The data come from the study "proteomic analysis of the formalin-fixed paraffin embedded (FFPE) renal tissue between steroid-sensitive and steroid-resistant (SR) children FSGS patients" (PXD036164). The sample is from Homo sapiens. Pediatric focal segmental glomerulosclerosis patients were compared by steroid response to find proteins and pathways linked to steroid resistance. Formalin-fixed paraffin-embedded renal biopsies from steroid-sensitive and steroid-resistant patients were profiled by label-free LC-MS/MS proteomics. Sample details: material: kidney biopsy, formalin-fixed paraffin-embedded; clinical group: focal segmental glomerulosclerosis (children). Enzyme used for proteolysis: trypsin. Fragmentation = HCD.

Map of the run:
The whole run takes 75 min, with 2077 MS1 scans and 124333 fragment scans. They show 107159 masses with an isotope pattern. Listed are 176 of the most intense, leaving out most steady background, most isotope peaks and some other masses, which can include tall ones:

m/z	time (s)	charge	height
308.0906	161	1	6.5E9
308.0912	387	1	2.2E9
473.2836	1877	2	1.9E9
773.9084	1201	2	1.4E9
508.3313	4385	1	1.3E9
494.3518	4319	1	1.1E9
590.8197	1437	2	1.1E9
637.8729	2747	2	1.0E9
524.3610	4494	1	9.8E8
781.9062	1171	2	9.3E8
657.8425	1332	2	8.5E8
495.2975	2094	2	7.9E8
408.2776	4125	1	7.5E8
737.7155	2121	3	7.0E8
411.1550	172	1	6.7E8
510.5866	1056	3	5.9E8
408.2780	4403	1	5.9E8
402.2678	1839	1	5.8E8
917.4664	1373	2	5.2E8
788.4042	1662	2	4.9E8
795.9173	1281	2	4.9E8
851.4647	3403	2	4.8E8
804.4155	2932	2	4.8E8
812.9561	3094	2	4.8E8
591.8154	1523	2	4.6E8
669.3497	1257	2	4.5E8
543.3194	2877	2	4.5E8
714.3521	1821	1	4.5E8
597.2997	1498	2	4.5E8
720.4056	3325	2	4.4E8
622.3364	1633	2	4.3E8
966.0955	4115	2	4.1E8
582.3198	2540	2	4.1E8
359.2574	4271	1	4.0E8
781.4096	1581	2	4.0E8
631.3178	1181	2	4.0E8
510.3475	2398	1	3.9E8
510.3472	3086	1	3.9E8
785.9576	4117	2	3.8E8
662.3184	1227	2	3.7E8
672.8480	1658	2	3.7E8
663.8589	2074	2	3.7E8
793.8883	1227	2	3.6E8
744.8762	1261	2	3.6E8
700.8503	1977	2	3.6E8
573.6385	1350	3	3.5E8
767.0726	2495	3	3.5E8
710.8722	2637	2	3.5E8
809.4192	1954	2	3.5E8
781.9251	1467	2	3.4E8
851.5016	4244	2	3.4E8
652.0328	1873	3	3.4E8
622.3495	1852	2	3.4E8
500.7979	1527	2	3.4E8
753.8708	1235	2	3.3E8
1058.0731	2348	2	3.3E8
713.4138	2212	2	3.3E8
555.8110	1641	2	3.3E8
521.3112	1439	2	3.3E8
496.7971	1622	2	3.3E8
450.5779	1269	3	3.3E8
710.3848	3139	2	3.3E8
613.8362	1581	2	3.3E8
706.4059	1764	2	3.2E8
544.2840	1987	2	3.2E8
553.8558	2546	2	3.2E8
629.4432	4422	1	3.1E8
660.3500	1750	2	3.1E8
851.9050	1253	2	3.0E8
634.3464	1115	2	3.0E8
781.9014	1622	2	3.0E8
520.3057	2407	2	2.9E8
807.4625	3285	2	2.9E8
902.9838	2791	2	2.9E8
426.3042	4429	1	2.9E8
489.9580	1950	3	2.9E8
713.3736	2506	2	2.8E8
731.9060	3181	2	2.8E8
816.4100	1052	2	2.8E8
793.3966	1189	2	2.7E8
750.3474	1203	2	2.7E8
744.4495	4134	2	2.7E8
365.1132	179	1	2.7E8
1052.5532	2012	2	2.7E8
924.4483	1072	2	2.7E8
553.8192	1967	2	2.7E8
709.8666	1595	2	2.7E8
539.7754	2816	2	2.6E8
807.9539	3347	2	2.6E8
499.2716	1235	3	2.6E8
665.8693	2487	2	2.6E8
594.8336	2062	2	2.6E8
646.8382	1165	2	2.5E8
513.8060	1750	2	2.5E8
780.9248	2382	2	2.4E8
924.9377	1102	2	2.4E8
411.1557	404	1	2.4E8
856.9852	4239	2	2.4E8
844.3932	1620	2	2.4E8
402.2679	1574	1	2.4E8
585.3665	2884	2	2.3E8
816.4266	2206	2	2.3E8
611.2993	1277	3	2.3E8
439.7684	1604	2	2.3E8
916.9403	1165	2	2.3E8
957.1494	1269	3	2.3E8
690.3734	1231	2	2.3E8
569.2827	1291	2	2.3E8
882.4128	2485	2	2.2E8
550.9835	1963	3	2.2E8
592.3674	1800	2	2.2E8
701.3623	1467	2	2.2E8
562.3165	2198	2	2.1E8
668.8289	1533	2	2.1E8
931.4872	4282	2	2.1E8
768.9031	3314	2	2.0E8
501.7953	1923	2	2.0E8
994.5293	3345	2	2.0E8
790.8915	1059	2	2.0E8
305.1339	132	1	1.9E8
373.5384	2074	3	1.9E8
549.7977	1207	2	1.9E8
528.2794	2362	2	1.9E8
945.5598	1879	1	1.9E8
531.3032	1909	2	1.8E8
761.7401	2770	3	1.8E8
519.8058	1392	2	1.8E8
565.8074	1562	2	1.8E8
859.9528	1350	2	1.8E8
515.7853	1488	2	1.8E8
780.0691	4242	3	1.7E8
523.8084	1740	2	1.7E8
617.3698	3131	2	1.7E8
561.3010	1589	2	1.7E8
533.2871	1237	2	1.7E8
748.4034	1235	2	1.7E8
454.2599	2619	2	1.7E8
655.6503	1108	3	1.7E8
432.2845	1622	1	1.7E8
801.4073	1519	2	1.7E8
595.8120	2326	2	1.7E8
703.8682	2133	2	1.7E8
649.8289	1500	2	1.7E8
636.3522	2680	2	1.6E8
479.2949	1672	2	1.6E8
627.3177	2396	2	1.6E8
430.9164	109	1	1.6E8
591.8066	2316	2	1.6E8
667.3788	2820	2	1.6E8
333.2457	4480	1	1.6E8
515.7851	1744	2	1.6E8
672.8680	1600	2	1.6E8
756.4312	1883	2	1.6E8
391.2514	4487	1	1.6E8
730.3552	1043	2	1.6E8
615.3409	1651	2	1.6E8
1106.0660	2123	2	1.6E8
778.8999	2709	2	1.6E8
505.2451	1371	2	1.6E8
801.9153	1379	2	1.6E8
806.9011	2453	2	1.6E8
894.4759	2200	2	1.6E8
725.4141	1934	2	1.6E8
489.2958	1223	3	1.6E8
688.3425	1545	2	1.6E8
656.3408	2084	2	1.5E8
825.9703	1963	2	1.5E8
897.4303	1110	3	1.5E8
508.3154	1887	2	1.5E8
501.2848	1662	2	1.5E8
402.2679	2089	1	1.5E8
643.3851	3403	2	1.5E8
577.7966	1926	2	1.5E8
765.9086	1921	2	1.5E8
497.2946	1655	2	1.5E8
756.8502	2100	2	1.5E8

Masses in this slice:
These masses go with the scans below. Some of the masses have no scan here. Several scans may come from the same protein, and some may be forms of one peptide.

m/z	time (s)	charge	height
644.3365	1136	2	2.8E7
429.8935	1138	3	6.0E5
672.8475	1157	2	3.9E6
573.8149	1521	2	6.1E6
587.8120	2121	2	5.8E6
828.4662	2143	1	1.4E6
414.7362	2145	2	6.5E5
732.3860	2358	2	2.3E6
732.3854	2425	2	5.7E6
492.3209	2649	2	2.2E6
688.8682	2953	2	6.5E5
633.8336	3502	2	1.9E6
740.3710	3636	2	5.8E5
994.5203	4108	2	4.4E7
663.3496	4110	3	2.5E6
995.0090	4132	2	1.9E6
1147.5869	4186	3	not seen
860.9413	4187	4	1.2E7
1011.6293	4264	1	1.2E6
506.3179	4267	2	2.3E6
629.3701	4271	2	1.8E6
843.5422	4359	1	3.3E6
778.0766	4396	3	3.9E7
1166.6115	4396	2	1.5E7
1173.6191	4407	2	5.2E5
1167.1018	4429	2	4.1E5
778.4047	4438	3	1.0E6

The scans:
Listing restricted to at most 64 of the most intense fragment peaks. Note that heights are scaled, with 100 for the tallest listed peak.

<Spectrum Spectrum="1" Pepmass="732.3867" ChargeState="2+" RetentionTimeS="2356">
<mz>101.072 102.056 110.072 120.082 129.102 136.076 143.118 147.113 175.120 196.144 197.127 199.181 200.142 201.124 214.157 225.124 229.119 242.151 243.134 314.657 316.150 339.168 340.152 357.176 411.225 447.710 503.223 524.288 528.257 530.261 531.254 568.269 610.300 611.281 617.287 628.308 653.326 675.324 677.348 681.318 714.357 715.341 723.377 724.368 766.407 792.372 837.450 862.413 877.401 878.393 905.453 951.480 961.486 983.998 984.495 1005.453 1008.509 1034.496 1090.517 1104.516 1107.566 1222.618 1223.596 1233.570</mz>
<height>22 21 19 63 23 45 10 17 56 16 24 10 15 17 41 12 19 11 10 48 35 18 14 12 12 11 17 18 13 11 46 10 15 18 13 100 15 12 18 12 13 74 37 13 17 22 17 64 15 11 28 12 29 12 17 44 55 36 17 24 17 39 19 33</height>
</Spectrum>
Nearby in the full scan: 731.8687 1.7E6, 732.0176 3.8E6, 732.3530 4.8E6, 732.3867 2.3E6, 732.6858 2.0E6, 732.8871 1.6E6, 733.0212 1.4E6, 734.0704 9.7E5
Proposed peptide: QIN(+0.98)VGNALEYVSR (85%) or Q(+0.98)INVGNALEYVSR (15%)
Protein: Collagen alpha-3(VI) chain (COL6A3, P12111)
Peak assignments for the leading candidate: 101.072 (a1), 102.056 (immonium E), 136.076 (immonium Y), 175.120 (y1), 214.157 (a2), 225.124 (b2-NH3), 242.151 (b2), 339.168 (b3-H2O), 340.152 (b3-NH3), 357.176 (b3), 524.288 (y4), 653.326 (y5), 681.318 (b7-NH3), 723.377 (prec-H2O²⁺), 766.407 (y6), 837.450 (y7), 951.480 (y8), 1008.509 (y9), 1107.566 (y10), 1222.618 (y11)

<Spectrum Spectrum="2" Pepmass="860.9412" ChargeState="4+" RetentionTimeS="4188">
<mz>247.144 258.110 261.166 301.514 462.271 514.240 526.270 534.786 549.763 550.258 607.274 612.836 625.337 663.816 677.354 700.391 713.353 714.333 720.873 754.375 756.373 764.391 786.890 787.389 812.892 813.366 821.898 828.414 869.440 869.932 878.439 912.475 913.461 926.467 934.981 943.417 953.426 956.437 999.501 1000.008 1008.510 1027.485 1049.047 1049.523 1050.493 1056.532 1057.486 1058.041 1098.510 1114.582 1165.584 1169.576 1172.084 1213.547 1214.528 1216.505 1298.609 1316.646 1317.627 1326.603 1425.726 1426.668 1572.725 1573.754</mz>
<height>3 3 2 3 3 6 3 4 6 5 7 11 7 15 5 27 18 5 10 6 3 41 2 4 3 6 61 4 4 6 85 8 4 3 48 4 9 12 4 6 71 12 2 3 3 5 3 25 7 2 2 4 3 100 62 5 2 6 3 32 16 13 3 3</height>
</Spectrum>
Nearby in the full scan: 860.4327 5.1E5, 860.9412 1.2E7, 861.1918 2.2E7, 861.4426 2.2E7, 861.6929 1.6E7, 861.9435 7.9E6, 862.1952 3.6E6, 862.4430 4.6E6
Proposed peptide: YPPPAVESDAADIVFLIDSSEGVRPDGFAHIR (90%) or PYPPAVESDAADIVFLIDSSEGVRPDGFAHIR (10%)
Protein: Collagen alpha-3(VI) chain (COL6A3, P12111)
Peak assignments for the leading candidate: 247.144 (int VF), 258.110 (int DAA), 462.271 (int PPPAV), 526.270 (b5), 534.786 (y9²⁺), 612.836 (y11²⁺), 625.337 (b6), 677.354 (y12²⁺), 700.391 (y6), 720.873 (y13²⁺), 754.375 (b7), 764.391 (y14²⁺), 812.892 (y15-H2O²⁺), 821.898 (y15²⁺), 869.440 (y16-H2O²⁺), 869.932 (y16-NH3²⁺), 878.439 (y16²⁺), 912.475 (y8), 926.467 (y17-NH3²⁺), 934.981 (y17²⁺), 956.437 (b9), 999.501 (y18-H2O²⁺), 1000.008 (y18-NH3²⁺), 1008.510 (y18²⁺), 1027.485 (b10), 1049.047 (y19-H2O²⁺), 1049.523 (y19-NH3²⁺), 1058.041 (y19²⁺), 1098.510 (b11), 1114.582 (y20²⁺), 1213.547 (b12), 1326.603 (b13)

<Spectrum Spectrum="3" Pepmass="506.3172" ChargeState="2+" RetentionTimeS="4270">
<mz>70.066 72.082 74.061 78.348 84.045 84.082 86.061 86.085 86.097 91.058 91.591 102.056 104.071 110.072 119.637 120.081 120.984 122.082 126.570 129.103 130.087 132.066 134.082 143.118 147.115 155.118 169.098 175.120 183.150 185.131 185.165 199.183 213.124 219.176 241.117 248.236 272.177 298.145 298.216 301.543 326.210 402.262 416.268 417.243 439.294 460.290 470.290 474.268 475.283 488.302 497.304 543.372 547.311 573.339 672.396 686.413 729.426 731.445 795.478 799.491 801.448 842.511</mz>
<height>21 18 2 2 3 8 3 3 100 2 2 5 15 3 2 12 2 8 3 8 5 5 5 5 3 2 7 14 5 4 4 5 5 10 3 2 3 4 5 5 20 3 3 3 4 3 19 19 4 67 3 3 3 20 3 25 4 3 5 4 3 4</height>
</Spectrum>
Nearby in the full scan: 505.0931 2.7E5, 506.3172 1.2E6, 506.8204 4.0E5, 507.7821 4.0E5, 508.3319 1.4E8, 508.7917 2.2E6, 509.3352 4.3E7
Proposed peptide: (+27.99)-ALILVGLER (90%)
Protein: Collagen alpha-3(VI) chain (COL6A3, P12111)
Peak assignments: 72.082 (immonium V), 84.045 (immonium E-H2O), 86.097 (immonium L/I), 102.056 (immonium E), 175.120 (y1), 185.131 (a2), 213.124 (b2), 298.216 (a3), 326.210 (b3), 417.243 (y3), 439.294 (b4), 474.268 (y4), 497.304 (prec-H2O²⁺), 573.339 (y5), 686.413 (y6), 799.491 (y7)

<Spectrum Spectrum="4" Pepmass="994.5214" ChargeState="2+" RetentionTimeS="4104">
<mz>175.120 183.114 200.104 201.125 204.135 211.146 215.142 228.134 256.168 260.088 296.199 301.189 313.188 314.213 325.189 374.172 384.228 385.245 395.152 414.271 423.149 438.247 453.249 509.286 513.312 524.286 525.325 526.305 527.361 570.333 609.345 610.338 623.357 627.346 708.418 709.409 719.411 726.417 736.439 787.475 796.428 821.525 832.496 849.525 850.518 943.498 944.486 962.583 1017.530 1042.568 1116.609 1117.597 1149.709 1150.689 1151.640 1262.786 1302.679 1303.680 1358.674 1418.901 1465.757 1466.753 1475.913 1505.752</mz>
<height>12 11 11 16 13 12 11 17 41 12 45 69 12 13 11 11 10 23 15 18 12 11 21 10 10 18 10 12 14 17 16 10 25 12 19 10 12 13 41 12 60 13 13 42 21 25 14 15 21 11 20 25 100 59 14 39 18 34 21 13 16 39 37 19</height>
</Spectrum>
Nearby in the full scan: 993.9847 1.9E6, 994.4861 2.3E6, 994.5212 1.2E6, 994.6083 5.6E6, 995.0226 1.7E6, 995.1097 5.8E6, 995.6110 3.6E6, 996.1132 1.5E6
Proposed peptide: VGVVQFSNDVFPEFYLK (90%)
Protein: Collagen alpha-3(VI) chain (COL6A3, P12111)
Peak assignments: 256.168 (b3), 570.333 (y4), 796.428 (y6), 943.498 (y7), 1042.568 (y8), 1358.674 (y11), 1505.752 (y12)

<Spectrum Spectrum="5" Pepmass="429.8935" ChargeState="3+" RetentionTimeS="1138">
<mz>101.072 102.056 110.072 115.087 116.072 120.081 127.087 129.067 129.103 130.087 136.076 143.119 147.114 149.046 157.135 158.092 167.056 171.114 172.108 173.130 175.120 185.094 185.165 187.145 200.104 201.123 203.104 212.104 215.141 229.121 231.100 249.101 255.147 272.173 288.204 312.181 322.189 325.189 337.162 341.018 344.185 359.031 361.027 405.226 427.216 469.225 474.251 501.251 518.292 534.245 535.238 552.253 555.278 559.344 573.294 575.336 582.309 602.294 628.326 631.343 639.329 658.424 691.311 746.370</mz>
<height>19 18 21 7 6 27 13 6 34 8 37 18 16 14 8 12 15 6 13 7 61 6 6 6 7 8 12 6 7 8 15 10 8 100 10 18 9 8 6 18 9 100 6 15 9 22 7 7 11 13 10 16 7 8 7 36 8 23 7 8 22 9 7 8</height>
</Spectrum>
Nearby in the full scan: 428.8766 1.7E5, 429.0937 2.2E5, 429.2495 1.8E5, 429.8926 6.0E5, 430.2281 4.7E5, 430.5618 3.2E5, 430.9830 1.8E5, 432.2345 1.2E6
Proposed peptide: TELQTITNDPR (99%)
Protein: Collagen alpha-3(VI) chain (COL6A3, P12111)
Peak assignments: 101.072 (immonium Q), 102.056 (immonium E), 158.092 (y1-NH3), 175.120 (y1), 203.104 (a2), 231.100 (b2), 255.147 (y2-NH3), 272.173 (y2), 344.185 (b3), 501.251 (y4), 555.278 (b5-H2O), 573.294 (b5), 602.294 (y5)

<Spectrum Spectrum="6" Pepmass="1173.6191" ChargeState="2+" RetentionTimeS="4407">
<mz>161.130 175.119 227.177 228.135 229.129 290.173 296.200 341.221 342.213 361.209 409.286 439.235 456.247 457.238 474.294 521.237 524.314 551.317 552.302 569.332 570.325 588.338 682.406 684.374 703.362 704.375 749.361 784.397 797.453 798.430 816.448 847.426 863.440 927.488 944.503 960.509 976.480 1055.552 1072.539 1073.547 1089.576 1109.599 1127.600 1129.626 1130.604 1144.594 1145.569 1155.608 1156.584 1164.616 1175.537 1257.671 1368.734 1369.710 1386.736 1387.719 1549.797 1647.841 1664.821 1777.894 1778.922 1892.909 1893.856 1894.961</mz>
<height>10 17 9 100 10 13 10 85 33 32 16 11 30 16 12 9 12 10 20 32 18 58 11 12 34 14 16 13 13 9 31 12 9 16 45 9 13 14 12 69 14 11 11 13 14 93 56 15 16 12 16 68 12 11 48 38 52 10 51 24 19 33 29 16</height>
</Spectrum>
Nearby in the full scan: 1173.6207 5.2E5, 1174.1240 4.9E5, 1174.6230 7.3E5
Proposed peptide: LNLLDLDYELAEQLDNIAEK(+14.02) (70%) or LNLLDLDYELAEQLDNIAE(+14.02)K (20%)
Protein: Collagen alpha-3(VI) chain (COL6A3, P12111)
Peak assignments for the leading candidate: 161.130 (y1), 227.177 (int LL), 228.135 (b2), 290.173 (y2), 341.221 (b3), 361.209 (y3), 456.247 (int NLLD), 474.294 (y4), 551.317 (b5-H2O), 552.302 (b5-NH3), 569.332 (b5), 570.325 (y5-H2O), 588.338 (y5), 682.406 (b6), 703.362 (y6), 797.453 (b7), 798.430 (y7-H2O), 816.448 (y7), 927.488 (y8-NH3), 944.503 (y8), 960.509 (b8), 1055.552 (y9-H2O), 1072.539 (b9-NH3), 1073.547 (y9), 1144.594 (y10), 1164.616 (prec-H2O²⁺), 1257.671 (y11), 1369.710 (y12-NH3), 1386.736 (y12), 1549.797 (y13), 1664.821 (y14), 1777.894 (y15), 1892.909 (y16)

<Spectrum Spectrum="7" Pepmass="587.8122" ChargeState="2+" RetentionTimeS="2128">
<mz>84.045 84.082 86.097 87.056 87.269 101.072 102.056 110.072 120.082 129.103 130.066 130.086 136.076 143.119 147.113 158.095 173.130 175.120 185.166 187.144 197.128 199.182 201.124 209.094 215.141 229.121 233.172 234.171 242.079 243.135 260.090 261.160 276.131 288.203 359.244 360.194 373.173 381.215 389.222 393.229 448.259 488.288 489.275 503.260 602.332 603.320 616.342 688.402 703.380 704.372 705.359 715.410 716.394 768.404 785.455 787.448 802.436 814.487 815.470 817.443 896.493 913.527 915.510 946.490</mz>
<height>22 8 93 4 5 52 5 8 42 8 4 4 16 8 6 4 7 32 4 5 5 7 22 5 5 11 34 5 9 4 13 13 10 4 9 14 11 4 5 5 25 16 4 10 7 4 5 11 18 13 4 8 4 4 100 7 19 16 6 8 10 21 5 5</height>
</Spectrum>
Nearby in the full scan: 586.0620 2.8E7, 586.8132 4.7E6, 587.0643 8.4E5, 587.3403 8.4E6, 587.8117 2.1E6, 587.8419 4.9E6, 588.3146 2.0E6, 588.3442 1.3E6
Proposed peptide: (+27.99)-SSGIVSLGVGDR (80%)
Protein: Collagen alpha-3(VI) chain (COL6A3, P12111), if the peptide is right
Peak assignments: 86.097 (immonium L/I), 158.095 (y1-NH3), 175.120 (y1), 242.079 (b3-H2O), 260.090 (b3), 373.173 (b4), 503.260 (y5), 616.342 (y6), 703.380 (y7), 802.436 (y8), 915.510 (y9)

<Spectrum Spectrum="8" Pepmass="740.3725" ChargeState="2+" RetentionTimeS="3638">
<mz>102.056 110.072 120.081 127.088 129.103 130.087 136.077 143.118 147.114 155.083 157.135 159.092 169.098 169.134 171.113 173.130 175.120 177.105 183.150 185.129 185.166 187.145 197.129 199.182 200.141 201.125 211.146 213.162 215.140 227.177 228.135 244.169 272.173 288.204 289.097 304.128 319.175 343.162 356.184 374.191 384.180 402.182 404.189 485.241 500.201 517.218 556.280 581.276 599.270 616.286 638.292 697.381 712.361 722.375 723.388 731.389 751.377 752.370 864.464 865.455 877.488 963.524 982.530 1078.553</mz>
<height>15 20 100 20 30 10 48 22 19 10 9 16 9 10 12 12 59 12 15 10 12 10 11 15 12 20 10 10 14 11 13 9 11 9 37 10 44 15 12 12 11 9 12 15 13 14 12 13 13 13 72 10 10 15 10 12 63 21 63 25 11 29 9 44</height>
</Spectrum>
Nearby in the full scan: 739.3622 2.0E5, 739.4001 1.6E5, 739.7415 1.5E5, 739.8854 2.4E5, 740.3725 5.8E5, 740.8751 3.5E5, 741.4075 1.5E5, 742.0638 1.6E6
Proposed peptide: ACNLDVILGFDGSR (99%)
Protein: Collagen alpha-3(VI) chain (COL6A3, P12111)
Peak assignments: 120.081 (immonium F), 143.118 (int LG-CO), 171.113 (int LG), 175.120 (y1), 185.166 (int VI-CO), 199.182 (int IL-CO), 200.141 (int NL-CO), 213.162 (int VI), 227.177 (int IL), 228.135 (int NL), 289.097 (b3), 319.175 (y3), 343.162 (int NLD), 402.182 (b4), 517.218 (b5), 581.276 (y5), 616.286 (b6), 638.292 (y6), 751.377 (y7), 864.464 (y8), 963.524 (y9), 1078.553 (y10)

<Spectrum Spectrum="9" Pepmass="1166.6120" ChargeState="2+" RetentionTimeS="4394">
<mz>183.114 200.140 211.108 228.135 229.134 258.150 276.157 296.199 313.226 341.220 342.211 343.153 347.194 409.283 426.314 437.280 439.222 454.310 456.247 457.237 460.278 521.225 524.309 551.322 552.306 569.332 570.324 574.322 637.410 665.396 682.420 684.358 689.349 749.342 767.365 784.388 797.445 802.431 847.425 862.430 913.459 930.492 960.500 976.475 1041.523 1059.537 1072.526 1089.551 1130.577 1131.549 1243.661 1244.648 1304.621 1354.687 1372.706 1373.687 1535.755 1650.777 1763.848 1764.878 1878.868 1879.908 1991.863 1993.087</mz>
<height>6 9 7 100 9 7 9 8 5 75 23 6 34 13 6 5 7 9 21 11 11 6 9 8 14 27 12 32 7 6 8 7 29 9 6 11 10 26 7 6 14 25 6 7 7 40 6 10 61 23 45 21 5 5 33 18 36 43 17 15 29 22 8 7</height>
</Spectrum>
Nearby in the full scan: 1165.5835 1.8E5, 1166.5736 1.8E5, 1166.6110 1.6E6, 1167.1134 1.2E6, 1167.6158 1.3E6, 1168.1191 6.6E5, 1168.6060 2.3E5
Proposed peptide: LNLLDLDYELAEQLDNIAEK (99%)
Protein: Collagen alpha-3(VI) chain (COL6A3, P12111)
Peak assignments: 200.140 (a2), 211.108 (b2-NH3), 228.135 (b2), 276.157 (y2), 313.226 (a3), 341.220 (b3), 347.194 (y3), 437.280 (b4-NH3), 454.310 (b4), 456.247 (int NLLD), 460.278 (y4), 521.225 (int LDYE), 551.322 (b5-H2O), 552.306 (b5-NH3), 569.332 (b5), 574.322 (y5), 665.396 (b6-NH3), 682.420 (b6), 689.349 (y6), 797.445 (b7), 802.431 (y7), 913.459 (y8-NH3), 930.492 (y8), 960.500 (b8), 1041.523 (y9-H2O), 1059.537 (y9), 1072.526 (b9-NH3), 1089.551 (b9), 1130.577 (y10), 1243.661 (y11), 1354.687 (y12-H2O), 1372.706 (y12), 1535.755 (y13), 1650.777 (y14)

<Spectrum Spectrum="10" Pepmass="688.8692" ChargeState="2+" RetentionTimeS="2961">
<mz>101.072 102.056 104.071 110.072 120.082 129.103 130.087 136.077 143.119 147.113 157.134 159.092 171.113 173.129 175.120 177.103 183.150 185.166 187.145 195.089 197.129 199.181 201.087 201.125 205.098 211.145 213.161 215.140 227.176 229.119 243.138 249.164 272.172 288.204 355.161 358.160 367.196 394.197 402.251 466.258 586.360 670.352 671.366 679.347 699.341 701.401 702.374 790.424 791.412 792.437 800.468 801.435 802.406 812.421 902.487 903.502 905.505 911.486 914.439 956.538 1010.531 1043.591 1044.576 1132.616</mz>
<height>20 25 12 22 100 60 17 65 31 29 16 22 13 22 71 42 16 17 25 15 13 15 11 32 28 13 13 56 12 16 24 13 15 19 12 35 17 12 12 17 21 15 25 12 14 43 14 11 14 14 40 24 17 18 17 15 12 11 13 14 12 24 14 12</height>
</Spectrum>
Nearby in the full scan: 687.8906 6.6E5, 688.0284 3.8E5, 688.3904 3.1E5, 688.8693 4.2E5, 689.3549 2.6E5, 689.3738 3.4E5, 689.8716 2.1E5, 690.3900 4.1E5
Proposed peptide: GFESK(+27.99)VDAILNR (85%) or GFES(+27.99)KVDAILNR (5%)
Protein: Collagen alpha-3(VI) chain (COL6A3, P12111)
Peak assignments for the leading candidate: 102.056 (immonium E), 120.082 (immonium F), 175.120 (y1), 177.103 (a2), 205.098 (b2), 402.251 (y3), 586.360 (y5), 701.401 (y6), 800.468 (y7), 956.538 (y8), 1043.591 (y9)

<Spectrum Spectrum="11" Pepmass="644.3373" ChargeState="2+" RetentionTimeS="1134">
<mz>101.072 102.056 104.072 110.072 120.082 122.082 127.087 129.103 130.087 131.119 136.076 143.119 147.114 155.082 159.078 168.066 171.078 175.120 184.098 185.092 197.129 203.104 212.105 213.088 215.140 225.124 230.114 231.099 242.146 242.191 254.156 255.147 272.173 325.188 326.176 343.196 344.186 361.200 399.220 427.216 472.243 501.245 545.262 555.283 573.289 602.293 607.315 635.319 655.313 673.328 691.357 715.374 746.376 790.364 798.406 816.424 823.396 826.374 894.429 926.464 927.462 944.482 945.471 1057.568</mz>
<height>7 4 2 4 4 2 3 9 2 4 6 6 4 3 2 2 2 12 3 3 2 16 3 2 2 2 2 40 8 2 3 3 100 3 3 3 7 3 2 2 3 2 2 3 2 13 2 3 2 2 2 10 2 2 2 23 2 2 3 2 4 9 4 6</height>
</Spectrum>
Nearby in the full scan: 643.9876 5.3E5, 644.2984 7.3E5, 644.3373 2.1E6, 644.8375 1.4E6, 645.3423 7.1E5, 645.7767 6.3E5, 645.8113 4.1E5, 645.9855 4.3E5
The same neutral mass as scan 5, at another charge and at about the same time. Recurring here: that scan's b2, b3, b5, y1, y2, y4 and y5.
Proposed peptide: TELQTITNDPR (99%)
Protein: Collagen alpha-3(VI) chain (COL6A3, P12111)
Peak assignments: 101.072 (immonium Q), 102.056 (immonium E), 175.120 (y1), 197.129 (int TI-H2O), 203.104 (a2), 212.105 (int QT-H2O), 213.088 (b2-H2O), 215.140 (int TI), 230.114 (int QT), 231.099 (b2), 255.147 (y2-NH3), 272.173 (y2), 325.188 (int LQT-H2O), 326.176 (b3-H2O), 343.196 (int LQT), 344.186 (b3), 472.243 (b4), 501.245 (y4), 555.283 (b5-H2O), 573.289 (b5), 602.293 (y5), 715.374 (y6), 798.406 (y7-H2O), 816.424 (y7), 926.464 (y8-H2O), 927.462 (y8-NH3), 944.482 (y8), 1057.568 (y9)

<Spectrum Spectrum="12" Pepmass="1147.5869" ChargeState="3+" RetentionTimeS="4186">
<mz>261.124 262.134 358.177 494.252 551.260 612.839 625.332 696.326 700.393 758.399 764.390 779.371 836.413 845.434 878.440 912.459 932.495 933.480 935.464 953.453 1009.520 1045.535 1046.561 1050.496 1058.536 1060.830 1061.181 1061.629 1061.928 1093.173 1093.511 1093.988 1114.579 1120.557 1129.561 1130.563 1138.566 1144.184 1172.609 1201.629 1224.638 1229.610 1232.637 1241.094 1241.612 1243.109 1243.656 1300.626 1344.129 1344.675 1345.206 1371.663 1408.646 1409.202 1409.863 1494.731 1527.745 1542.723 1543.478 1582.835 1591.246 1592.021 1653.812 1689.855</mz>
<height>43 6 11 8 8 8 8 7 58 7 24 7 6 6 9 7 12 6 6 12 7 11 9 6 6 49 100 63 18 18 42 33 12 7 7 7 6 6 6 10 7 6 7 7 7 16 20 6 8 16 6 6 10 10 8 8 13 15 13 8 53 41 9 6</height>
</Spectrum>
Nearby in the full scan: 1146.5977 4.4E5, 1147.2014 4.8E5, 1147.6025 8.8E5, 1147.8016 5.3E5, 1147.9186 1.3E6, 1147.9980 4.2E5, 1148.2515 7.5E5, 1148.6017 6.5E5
The same neutral mass as scan 2, at another charge and at about the same time. Shared peaks include that scan's b6, y6, y8, y11²⁺, y14²⁺, y16²⁺ and y20²⁺.
Proposed peptide: YPPPAVESDAADIVFLIDSSEGVRPDGFAHIR (90%)
Protein: Collagen alpha-3(VI) chain (COL6A3, P12111)
Peak assignments: 261.124 (b2), 358.177 (b3), 612.839 (y11²⁺), 625.332 (b6), 700.393 (y6), 764.390 (y14²⁺), 878.440 (y16²⁺), 912.459 (y8), 1114.579 (y20²⁺), 1224.638 (y11), 1527.745 (y14)

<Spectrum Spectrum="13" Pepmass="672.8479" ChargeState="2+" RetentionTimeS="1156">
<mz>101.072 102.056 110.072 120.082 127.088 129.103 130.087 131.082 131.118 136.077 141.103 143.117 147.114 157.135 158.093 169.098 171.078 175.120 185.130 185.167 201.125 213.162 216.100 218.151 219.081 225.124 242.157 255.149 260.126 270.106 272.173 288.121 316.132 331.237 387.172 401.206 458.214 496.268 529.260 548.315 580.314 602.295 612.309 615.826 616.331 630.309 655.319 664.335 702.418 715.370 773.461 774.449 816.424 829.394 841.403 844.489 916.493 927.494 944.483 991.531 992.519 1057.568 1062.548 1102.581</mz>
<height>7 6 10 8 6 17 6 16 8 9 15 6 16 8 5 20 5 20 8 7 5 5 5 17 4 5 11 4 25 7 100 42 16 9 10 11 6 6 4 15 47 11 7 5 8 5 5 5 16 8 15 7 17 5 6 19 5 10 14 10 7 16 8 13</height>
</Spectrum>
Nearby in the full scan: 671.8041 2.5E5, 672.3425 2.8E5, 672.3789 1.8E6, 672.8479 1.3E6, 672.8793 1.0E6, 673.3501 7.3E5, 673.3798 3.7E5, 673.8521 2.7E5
Proposed peptide: TE(+57.02)LQTITNDPR (35%) or (+57.02)-TELQTITNDPR (35%)
Protein: Collagen alpha-3(VI) chain (COL6A3, P12111), if the peptide is right
Peak assignments for the leading candidate: 101.072 (immonium Q), 158.093 (y1-NH3), 175.120 (y1), 255.149 (y2-NH3), 260.126 (a2), 270.106 (b2-H2O), 272.173 (y2), 288.121 (b2), 401.206 (b3), 529.260 (b4), 602.295 (y5), 612.309 (b5-H2O), 630.309 (b5), 664.335 (prec-NH3²⁺), 715.370 (y6), 816.424 (y7), 944.483 (y8), 1057.568 (y9)

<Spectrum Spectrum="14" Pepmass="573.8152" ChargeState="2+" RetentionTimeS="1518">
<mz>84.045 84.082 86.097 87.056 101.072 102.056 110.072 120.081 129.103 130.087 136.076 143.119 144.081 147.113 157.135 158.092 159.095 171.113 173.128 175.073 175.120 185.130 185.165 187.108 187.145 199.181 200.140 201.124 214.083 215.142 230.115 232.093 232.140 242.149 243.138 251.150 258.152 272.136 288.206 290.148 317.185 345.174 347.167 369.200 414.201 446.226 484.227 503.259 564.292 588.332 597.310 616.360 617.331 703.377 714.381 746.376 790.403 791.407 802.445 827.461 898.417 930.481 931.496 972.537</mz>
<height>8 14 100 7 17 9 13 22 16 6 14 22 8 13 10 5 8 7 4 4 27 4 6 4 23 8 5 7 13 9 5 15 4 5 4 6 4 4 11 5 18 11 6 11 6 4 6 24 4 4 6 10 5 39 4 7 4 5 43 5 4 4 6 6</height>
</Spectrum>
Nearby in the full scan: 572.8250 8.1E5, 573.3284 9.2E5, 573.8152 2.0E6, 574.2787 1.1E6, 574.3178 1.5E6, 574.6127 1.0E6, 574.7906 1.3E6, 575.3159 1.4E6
Proposed peptide: SSGIVSLGVGDR (99%)
Protein: Collagen alpha-3(VI) chain (COL6A3, P12111)
Peak assignments: 86.097 (immonium L/I), 143.119 (int GI-CO), 158.092 (y1-NH3), 171.113 (int GI), 173.128 (int SL-CO), 175.073 (b2), 175.120 (y1), 187.108 (int VS), 201.124 (int SL), 214.083 (b3-H2O), 232.093 (b3), 272.136 (y2-H2O), 290.148 (y2), 317.185 (a4), 345.174 (b4), 347.167 (y3), 503.259 (y5), 703.377 (y7), 802.445 (y8), 972.537 (y10)

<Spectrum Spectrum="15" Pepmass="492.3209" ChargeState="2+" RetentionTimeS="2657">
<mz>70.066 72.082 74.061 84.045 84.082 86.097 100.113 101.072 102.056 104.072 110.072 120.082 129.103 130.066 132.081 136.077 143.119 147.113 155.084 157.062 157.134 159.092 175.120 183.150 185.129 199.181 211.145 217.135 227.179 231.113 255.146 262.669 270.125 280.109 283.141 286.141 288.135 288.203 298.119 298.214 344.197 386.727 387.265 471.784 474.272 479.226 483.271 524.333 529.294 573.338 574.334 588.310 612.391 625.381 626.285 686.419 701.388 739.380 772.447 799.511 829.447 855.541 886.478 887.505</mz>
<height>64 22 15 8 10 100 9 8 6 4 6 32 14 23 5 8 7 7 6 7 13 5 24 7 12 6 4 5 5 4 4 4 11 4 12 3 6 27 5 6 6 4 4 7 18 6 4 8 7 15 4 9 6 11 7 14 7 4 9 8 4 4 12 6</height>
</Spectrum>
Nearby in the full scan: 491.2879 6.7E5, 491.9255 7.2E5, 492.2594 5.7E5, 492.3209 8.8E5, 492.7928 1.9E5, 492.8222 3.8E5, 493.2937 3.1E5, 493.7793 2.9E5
Against scan 3, the neutral mass is about 27.99 Da lighter. Recurring here: scan 3's y1, y4, y5 and y6. Moved by the same mass: scan 3's b2 to 185.129, b3 to 298.214.
Proposed peptide: ALILVGLER (99%)
Protein: Collagen alpha-3(VI) chain (COL6A3, P12111)
Peak assignments: 72.082 (immonium V), 84.045 (immonium E-H2O), 86.097 (immonium L/I), 102.056 (immonium E), 157.134 (a2), 175.120 (y1), 185.129 (b2), 298.214 (b3), 474.272 (y4), 573.338 (y5), 686.419 (y6), 799.511 (y7)

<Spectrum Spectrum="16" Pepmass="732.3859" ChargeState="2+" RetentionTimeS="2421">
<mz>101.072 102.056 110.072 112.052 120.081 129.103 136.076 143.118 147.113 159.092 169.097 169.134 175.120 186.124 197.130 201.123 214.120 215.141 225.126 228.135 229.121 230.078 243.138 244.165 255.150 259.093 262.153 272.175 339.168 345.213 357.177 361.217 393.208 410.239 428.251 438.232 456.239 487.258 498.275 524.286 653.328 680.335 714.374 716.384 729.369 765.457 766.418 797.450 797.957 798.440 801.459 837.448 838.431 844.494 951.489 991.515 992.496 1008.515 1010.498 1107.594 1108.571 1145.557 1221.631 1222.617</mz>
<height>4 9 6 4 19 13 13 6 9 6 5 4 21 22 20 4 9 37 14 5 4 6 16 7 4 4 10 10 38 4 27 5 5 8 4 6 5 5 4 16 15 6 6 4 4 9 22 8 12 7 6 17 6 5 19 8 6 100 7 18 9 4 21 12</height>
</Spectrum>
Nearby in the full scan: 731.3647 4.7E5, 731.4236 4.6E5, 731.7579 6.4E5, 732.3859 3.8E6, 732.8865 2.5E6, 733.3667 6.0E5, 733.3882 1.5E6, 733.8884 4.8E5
The same precursor as scan 1. A modification may sit on another residue here, which would move the fragments between the two sites. The peaks in common include that scan's b3, y1, y4, y5, y6, y7, y8 and y9.
Proposed peptide: Q(+0.98)INVGNALEYVSR (99%)
Protein: Collagen alpha-3(VI) chain (COL6A3, P12111)
Peak assignments: 102.056 (a1), 136.076 (immonium Y), 175.120 (y1), 186.124 (int NV-CO), 214.120 (int NV), 215.141 (a2), 225.126 (b2-H2O), 228.135 (int IN), 243.138 (b2), 262.153 (y2), 339.168 (b3-H2O), 357.177 (b3), 361.217 (y3), 428.251 (a4), 438.232 (b4-H2O), 456.239 (b4), 524.286 (y4), 653.328 (y5), 680.335 (b7-H2O), 766.418 (y6), 837.448 (y7), 951.489 (y8), 1008.515 (y9), 1107.594 (y10), 1221.631 (y11)

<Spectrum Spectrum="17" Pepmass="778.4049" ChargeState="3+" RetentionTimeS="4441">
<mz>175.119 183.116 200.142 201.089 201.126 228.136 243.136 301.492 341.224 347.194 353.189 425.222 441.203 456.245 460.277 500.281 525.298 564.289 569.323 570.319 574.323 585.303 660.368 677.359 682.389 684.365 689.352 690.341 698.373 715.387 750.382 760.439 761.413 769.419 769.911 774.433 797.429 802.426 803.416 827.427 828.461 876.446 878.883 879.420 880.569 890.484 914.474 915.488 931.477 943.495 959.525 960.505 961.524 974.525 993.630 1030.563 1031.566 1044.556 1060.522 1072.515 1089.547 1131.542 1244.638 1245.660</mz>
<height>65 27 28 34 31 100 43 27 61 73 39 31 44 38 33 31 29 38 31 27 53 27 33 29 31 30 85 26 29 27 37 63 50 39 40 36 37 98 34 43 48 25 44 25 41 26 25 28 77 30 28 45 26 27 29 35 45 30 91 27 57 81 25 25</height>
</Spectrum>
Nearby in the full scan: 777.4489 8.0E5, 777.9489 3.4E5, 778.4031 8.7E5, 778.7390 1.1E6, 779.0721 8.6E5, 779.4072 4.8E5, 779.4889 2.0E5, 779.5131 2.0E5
Compared with scan 9, the neutral mass is about 0.98 Da heavier. The peaks in common include that scan's b7, b8, b9, y3, y4, y5, y6 and y7. Shifted by that mass: scan 9's y8 to 931.477, y9 to 1060.522, y10 to 1131.542, y11 to 1244.638.
Proposed peptide: LNLLDLDYELAEQ(+0.98)LDNIAEK (95%)
Protein: Collagen alpha-3(VI) chain (COL6A3, P12111)
Peak assignments: 200.142 (a2), 228.136 (b2), 341.224 (b3), 347.194 (y3), 456.245 (int NLLD), 460.277 (y4), 569.323 (b5), 574.323 (y5), 689.352 (y6), 797.429 (b7), 802.426 (y7), 931.477 (y8), 943.495 (b8-NH3), 960.505 (b8), 1060.522 (y9), 1072.515 (b9-NH3), 1089.547 (b9), 1131.542 (y10), 1244.638 (y11)

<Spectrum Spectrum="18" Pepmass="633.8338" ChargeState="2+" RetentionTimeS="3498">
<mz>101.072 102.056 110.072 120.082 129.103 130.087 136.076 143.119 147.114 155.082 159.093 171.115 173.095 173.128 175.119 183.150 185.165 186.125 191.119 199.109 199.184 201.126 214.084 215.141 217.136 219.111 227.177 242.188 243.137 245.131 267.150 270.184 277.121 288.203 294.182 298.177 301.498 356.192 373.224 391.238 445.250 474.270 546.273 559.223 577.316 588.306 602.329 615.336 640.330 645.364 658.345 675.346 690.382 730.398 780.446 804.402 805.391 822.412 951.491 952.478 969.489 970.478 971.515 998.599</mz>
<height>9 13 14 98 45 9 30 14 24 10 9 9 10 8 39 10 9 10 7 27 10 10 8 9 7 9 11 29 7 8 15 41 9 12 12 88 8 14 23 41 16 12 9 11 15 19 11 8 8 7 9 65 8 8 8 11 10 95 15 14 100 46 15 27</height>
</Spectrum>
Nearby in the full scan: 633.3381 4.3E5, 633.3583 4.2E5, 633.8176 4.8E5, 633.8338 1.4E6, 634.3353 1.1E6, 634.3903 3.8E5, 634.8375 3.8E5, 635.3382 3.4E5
Proposed peptide: (+27.99)-VAVFFSNTPTR (90%)
Protein: Collagen alpha-3(VI) chain (COL6A3, P12111)
Peak assignments: 120.082 (immonium F), 171.115 (a2), 175.119 (y1), 199.109 (b2), 270.184 (a3), 298.177 (b3), 356.192 (y3-NH3), 373.224 (y3), 445.250 (b4), 474.270 (y4), 588.306 (y5), 675.346 (y6), 804.402 (y7-H2O), 805.391 (y7-NH3), 822.412 (y7), 951.491 (y8-H2O), 969.489 (y8)

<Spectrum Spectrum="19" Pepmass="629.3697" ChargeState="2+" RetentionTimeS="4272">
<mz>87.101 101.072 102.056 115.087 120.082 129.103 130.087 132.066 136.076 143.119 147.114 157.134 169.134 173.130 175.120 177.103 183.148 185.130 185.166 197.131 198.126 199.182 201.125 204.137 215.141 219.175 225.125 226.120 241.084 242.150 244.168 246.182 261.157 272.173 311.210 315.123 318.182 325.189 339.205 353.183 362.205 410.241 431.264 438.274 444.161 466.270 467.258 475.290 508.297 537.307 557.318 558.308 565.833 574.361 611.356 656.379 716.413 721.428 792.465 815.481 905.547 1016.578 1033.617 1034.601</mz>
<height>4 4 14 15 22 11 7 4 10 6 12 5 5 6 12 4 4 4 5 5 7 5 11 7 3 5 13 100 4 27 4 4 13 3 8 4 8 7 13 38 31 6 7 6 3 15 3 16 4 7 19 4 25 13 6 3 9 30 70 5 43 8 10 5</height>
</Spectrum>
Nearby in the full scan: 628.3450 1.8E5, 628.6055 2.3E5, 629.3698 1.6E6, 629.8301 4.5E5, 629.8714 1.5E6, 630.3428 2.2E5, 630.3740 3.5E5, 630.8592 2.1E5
Proposed peptide: (+27.99)-VPQIAFVITGGK (90%)
Protein: Collagen alpha-3(VI) chain (COL6A3, P12111)
Peak assignments: 101.072 (immonium Q), 120.082 (immonium F), 129.103 (y1-H2O), 130.087 (y1-NH3), 147.114 (y1), 157.134 (int IA-CO), 185.130 (int IA), 197.131 (a2), 198.126 (int PQ-CO), 204.137 (y2), 215.141 (int IT), 225.125 (b2), 226.120 (int PQ), 242.150 (int QI), 261.157 (y3), 318.182 (int AFV), 325.189 (a3), 339.205 (int PQI), 353.183 (b3), 362.205 (y4), 410.241 (int PQIA), 438.274 (a4), 466.270 (b4), 475.290 (y5), 508.297 (y10-H2O²⁺), 537.307 (b5), 557.318 (y11-NH3²⁺), 565.833 (y11²⁺), 574.361 (y6), 656.379 (int PQIAFV), 721.428 (y7), 792.465 (y8), 905.547 (y9), 1016.578 (y10-NH3), 1033.617 (y10)

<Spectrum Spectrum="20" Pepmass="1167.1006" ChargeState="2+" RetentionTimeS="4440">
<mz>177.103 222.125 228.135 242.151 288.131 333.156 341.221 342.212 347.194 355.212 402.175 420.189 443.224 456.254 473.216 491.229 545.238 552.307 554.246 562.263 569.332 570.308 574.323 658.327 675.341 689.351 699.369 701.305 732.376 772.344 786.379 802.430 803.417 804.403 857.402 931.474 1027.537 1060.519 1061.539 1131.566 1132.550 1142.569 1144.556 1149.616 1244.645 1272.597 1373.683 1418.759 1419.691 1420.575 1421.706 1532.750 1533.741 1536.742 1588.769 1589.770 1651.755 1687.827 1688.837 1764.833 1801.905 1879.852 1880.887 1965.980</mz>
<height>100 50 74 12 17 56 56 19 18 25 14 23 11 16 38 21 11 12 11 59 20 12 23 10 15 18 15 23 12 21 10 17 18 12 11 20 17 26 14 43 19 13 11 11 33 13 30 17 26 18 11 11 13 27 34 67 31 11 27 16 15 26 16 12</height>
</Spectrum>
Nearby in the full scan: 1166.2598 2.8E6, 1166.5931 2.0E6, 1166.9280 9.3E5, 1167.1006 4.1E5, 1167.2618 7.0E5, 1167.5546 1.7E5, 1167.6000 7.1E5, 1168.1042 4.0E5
The same neutral mass as scan 17, at another charge and at about the same time. Shared peaks include that scan's y3, y5, y6, y7, y8, y9, y10 and y11.
Proposed peptide: LNLLDLDYELAEQ(+0.98)LDNIAEK (95%)
Protein: Collagen alpha-3(VI) chain (COL6A3, P12111)
Peak assignments: 228.135 (b2), 341.221 (b3), 347.194 (y3), 552.307 (b5-NH3), 569.332 (b5), 574.323 (y5), 689.351 (y6), 802.430 (y7), 931.474 (y8), 1060.519 (y9), 1131.566 (y10), 1244.645 (y11), 1373.683 (y12), 1536.742 (y13), 1651.755 (y14), 1764.833 (y15), 1879.852 (y16)

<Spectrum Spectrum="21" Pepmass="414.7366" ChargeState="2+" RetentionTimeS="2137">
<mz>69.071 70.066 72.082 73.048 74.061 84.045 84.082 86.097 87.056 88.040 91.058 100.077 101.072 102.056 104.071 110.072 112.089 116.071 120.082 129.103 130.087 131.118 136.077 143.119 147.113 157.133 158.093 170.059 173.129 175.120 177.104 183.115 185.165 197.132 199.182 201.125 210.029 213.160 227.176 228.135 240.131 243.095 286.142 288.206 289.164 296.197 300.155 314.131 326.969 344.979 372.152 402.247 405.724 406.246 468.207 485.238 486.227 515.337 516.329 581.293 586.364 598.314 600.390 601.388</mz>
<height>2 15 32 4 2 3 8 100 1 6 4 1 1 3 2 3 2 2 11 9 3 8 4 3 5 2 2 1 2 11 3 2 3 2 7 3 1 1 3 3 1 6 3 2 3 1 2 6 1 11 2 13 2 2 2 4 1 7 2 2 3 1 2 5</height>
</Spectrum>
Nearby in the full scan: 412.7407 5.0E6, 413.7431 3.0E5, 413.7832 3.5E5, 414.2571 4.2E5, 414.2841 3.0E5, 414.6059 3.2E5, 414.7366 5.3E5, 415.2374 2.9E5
Relative to scan 10, the neutral mass is about 548.27 Da lighter. Recurring here: that scan's y1, y3 and y5.
Proposed peptide: (+27.99)-VDAILNR (85%)
Protein: Collagen alpha-3(VI) chain (COL6A3, P12111)
Peak assignments: 72.082 (immonium V), 86.097 (immonium L/I), 87.056 (immonium N), 88.040 (immonium D), 100.077 (a1), 112.089 (immonium R-NH3), 158.093 (y1-NH3), 175.120 (y1), 199.182 (int IL-CO), 227.176 (int IL), 228.135 (int LN), 243.095 (b2), 286.142 (a3), 289.164 (y2), 300.155 (int DAI), 314.131 (b3), 402.247 (y3), 405.724 (prec-H2O²⁺), 515.337 (y4), 586.364 (y5)

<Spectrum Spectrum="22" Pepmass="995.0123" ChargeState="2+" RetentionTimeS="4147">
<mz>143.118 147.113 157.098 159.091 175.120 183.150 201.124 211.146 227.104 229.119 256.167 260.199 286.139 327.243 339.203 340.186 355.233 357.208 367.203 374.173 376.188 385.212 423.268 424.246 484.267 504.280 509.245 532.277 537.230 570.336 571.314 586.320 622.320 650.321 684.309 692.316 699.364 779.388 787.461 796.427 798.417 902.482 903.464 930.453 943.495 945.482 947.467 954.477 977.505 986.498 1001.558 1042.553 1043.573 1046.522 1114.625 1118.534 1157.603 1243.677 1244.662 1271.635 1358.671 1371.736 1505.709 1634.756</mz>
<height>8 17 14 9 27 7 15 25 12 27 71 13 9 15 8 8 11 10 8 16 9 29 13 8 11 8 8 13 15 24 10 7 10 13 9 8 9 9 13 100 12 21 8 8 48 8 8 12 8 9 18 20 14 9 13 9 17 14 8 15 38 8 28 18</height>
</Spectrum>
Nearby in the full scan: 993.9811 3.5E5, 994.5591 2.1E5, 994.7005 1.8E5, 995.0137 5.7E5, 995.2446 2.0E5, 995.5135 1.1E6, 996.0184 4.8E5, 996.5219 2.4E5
Against scan 4, this peptide measures about 0.98 Da heavier. The peaks in common include scan 4's b3, y4, y6, y7, y8 and y11.
Proposed peptide: VGVVQ(+0.98)FSNDVFPEFYLK (98%)
Protein: Collagen alpha-3(VI) chain (COL6A3, P12111)
Peak assignments: 147.113 (y1), 157.098 (b2), 201.124 (int VQ(+0.98)-CO), 227.104 (int PE), 229.119 (int VQ(+0.98)), 256.167 (b3), 260.199 (y2), 355.233 (b4), 374.173 (int FPE), 376.188 (int VQ(+0.98)F), 385.212 (int GVVQ(+0.98)), 423.268 (y3), 484.267 (b5), 570.336 (y4), 650.321 (int PEFYL), 699.364 (y5), 779.388 (y6-NH3), 796.427 (y6), 943.495 (y7), 945.482 (y16²⁺), 986.498 (prec-NH3²⁺), 1042.553 (y8), 1046.522 (b10), 1157.603 (y9), 1271.635 (y10), 1358.671 (y11), 1505.709 (y12), 1634.756 (y13)

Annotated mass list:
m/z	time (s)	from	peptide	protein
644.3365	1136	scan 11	TELQTITNDPR	COL6A3
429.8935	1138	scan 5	TELQTITNDPR	COL6A3
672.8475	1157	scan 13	TE(+57.02)LQTITNDPR (only a guess)	COL6A3, if the peptide is right
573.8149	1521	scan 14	SSGIVSLGVGDR	COL6A3
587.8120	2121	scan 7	(+27.99)-SSGIVSLGVGDR (uncertain)	COL6A3, if the peptide is right
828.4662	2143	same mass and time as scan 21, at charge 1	(+27.99)-VDAILNR	COL6A3
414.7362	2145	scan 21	(+27.99)-VDAILNR	COL6A3
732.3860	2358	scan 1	QIN(+0.98)VGNALEYVSR (site uncertain)	COL6A3
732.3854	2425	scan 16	Q(+0.98)INVGNALEYVSR	COL6A3
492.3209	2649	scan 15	ALILVGLER	COL6A3
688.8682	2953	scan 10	GFESK(+27.99)VDAILNR (site uncertain)	COL6A3
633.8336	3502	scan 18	(+27.99)-VAVFFSNTPTR	COL6A3
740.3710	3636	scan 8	ACNLDVILGFDGSR	COL6A3
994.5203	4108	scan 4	VGVVQFSNDVFPEFYLK	COL6A3
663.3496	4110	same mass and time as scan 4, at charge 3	VGVVQFSNDVFPEFYLK	COL6A3
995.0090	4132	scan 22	VGVVQ(+0.98)FSNDVFPEFYLK	COL6A3
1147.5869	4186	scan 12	YPPPAVESDAADIVFLIDSSEGVRPDGFAHIR	COL6A3
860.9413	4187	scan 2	YPPPAVESDAADIVFLIDSSEGVRPDGFAHIR	COL6A3
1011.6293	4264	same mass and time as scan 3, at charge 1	(+27.99)-ALILVGLER	COL6A3
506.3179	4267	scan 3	(+27.99)-ALILVGLER	COL6A3
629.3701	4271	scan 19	(+27.99)-VPQIAFVITGGK	COL6A3
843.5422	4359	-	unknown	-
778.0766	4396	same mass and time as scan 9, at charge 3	LNLLDLDYELAEQLDNIAEK	COL6A3
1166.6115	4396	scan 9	LNLLDLDYELAEQLDNIAEK	COL6A3
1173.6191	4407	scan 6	LNLLDLDYELAEQLDNIAEK(+14.02) (site uncertain)	COL6A3
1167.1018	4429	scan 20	LNLLDLDYELAEQ(+0.98)LDNIAEK	COL6A3
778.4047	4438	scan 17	LNLLDLDYELAEQ(+0.98)LDNIAEK	COL6A3

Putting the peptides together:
- Scans 1, 2, 3, 4, 5, 6, 8, 9, 10, 11, 12, 14, 15, 16, 17, 18, 19, 20, 21 and 22: 12 peptides of Collagen alpha-3(VI) chain (COL6A3, P12111). These scans cover residues 1309-1321, 1425-1456, 1475-1491, 1565-1576, 1581-1591, 1743-1754, 1834-1847, 1857-1868, 1976-1984, 2008-2027 and 2511-2521 of its 3177 residues. Scans 7 and 13 may belong here too.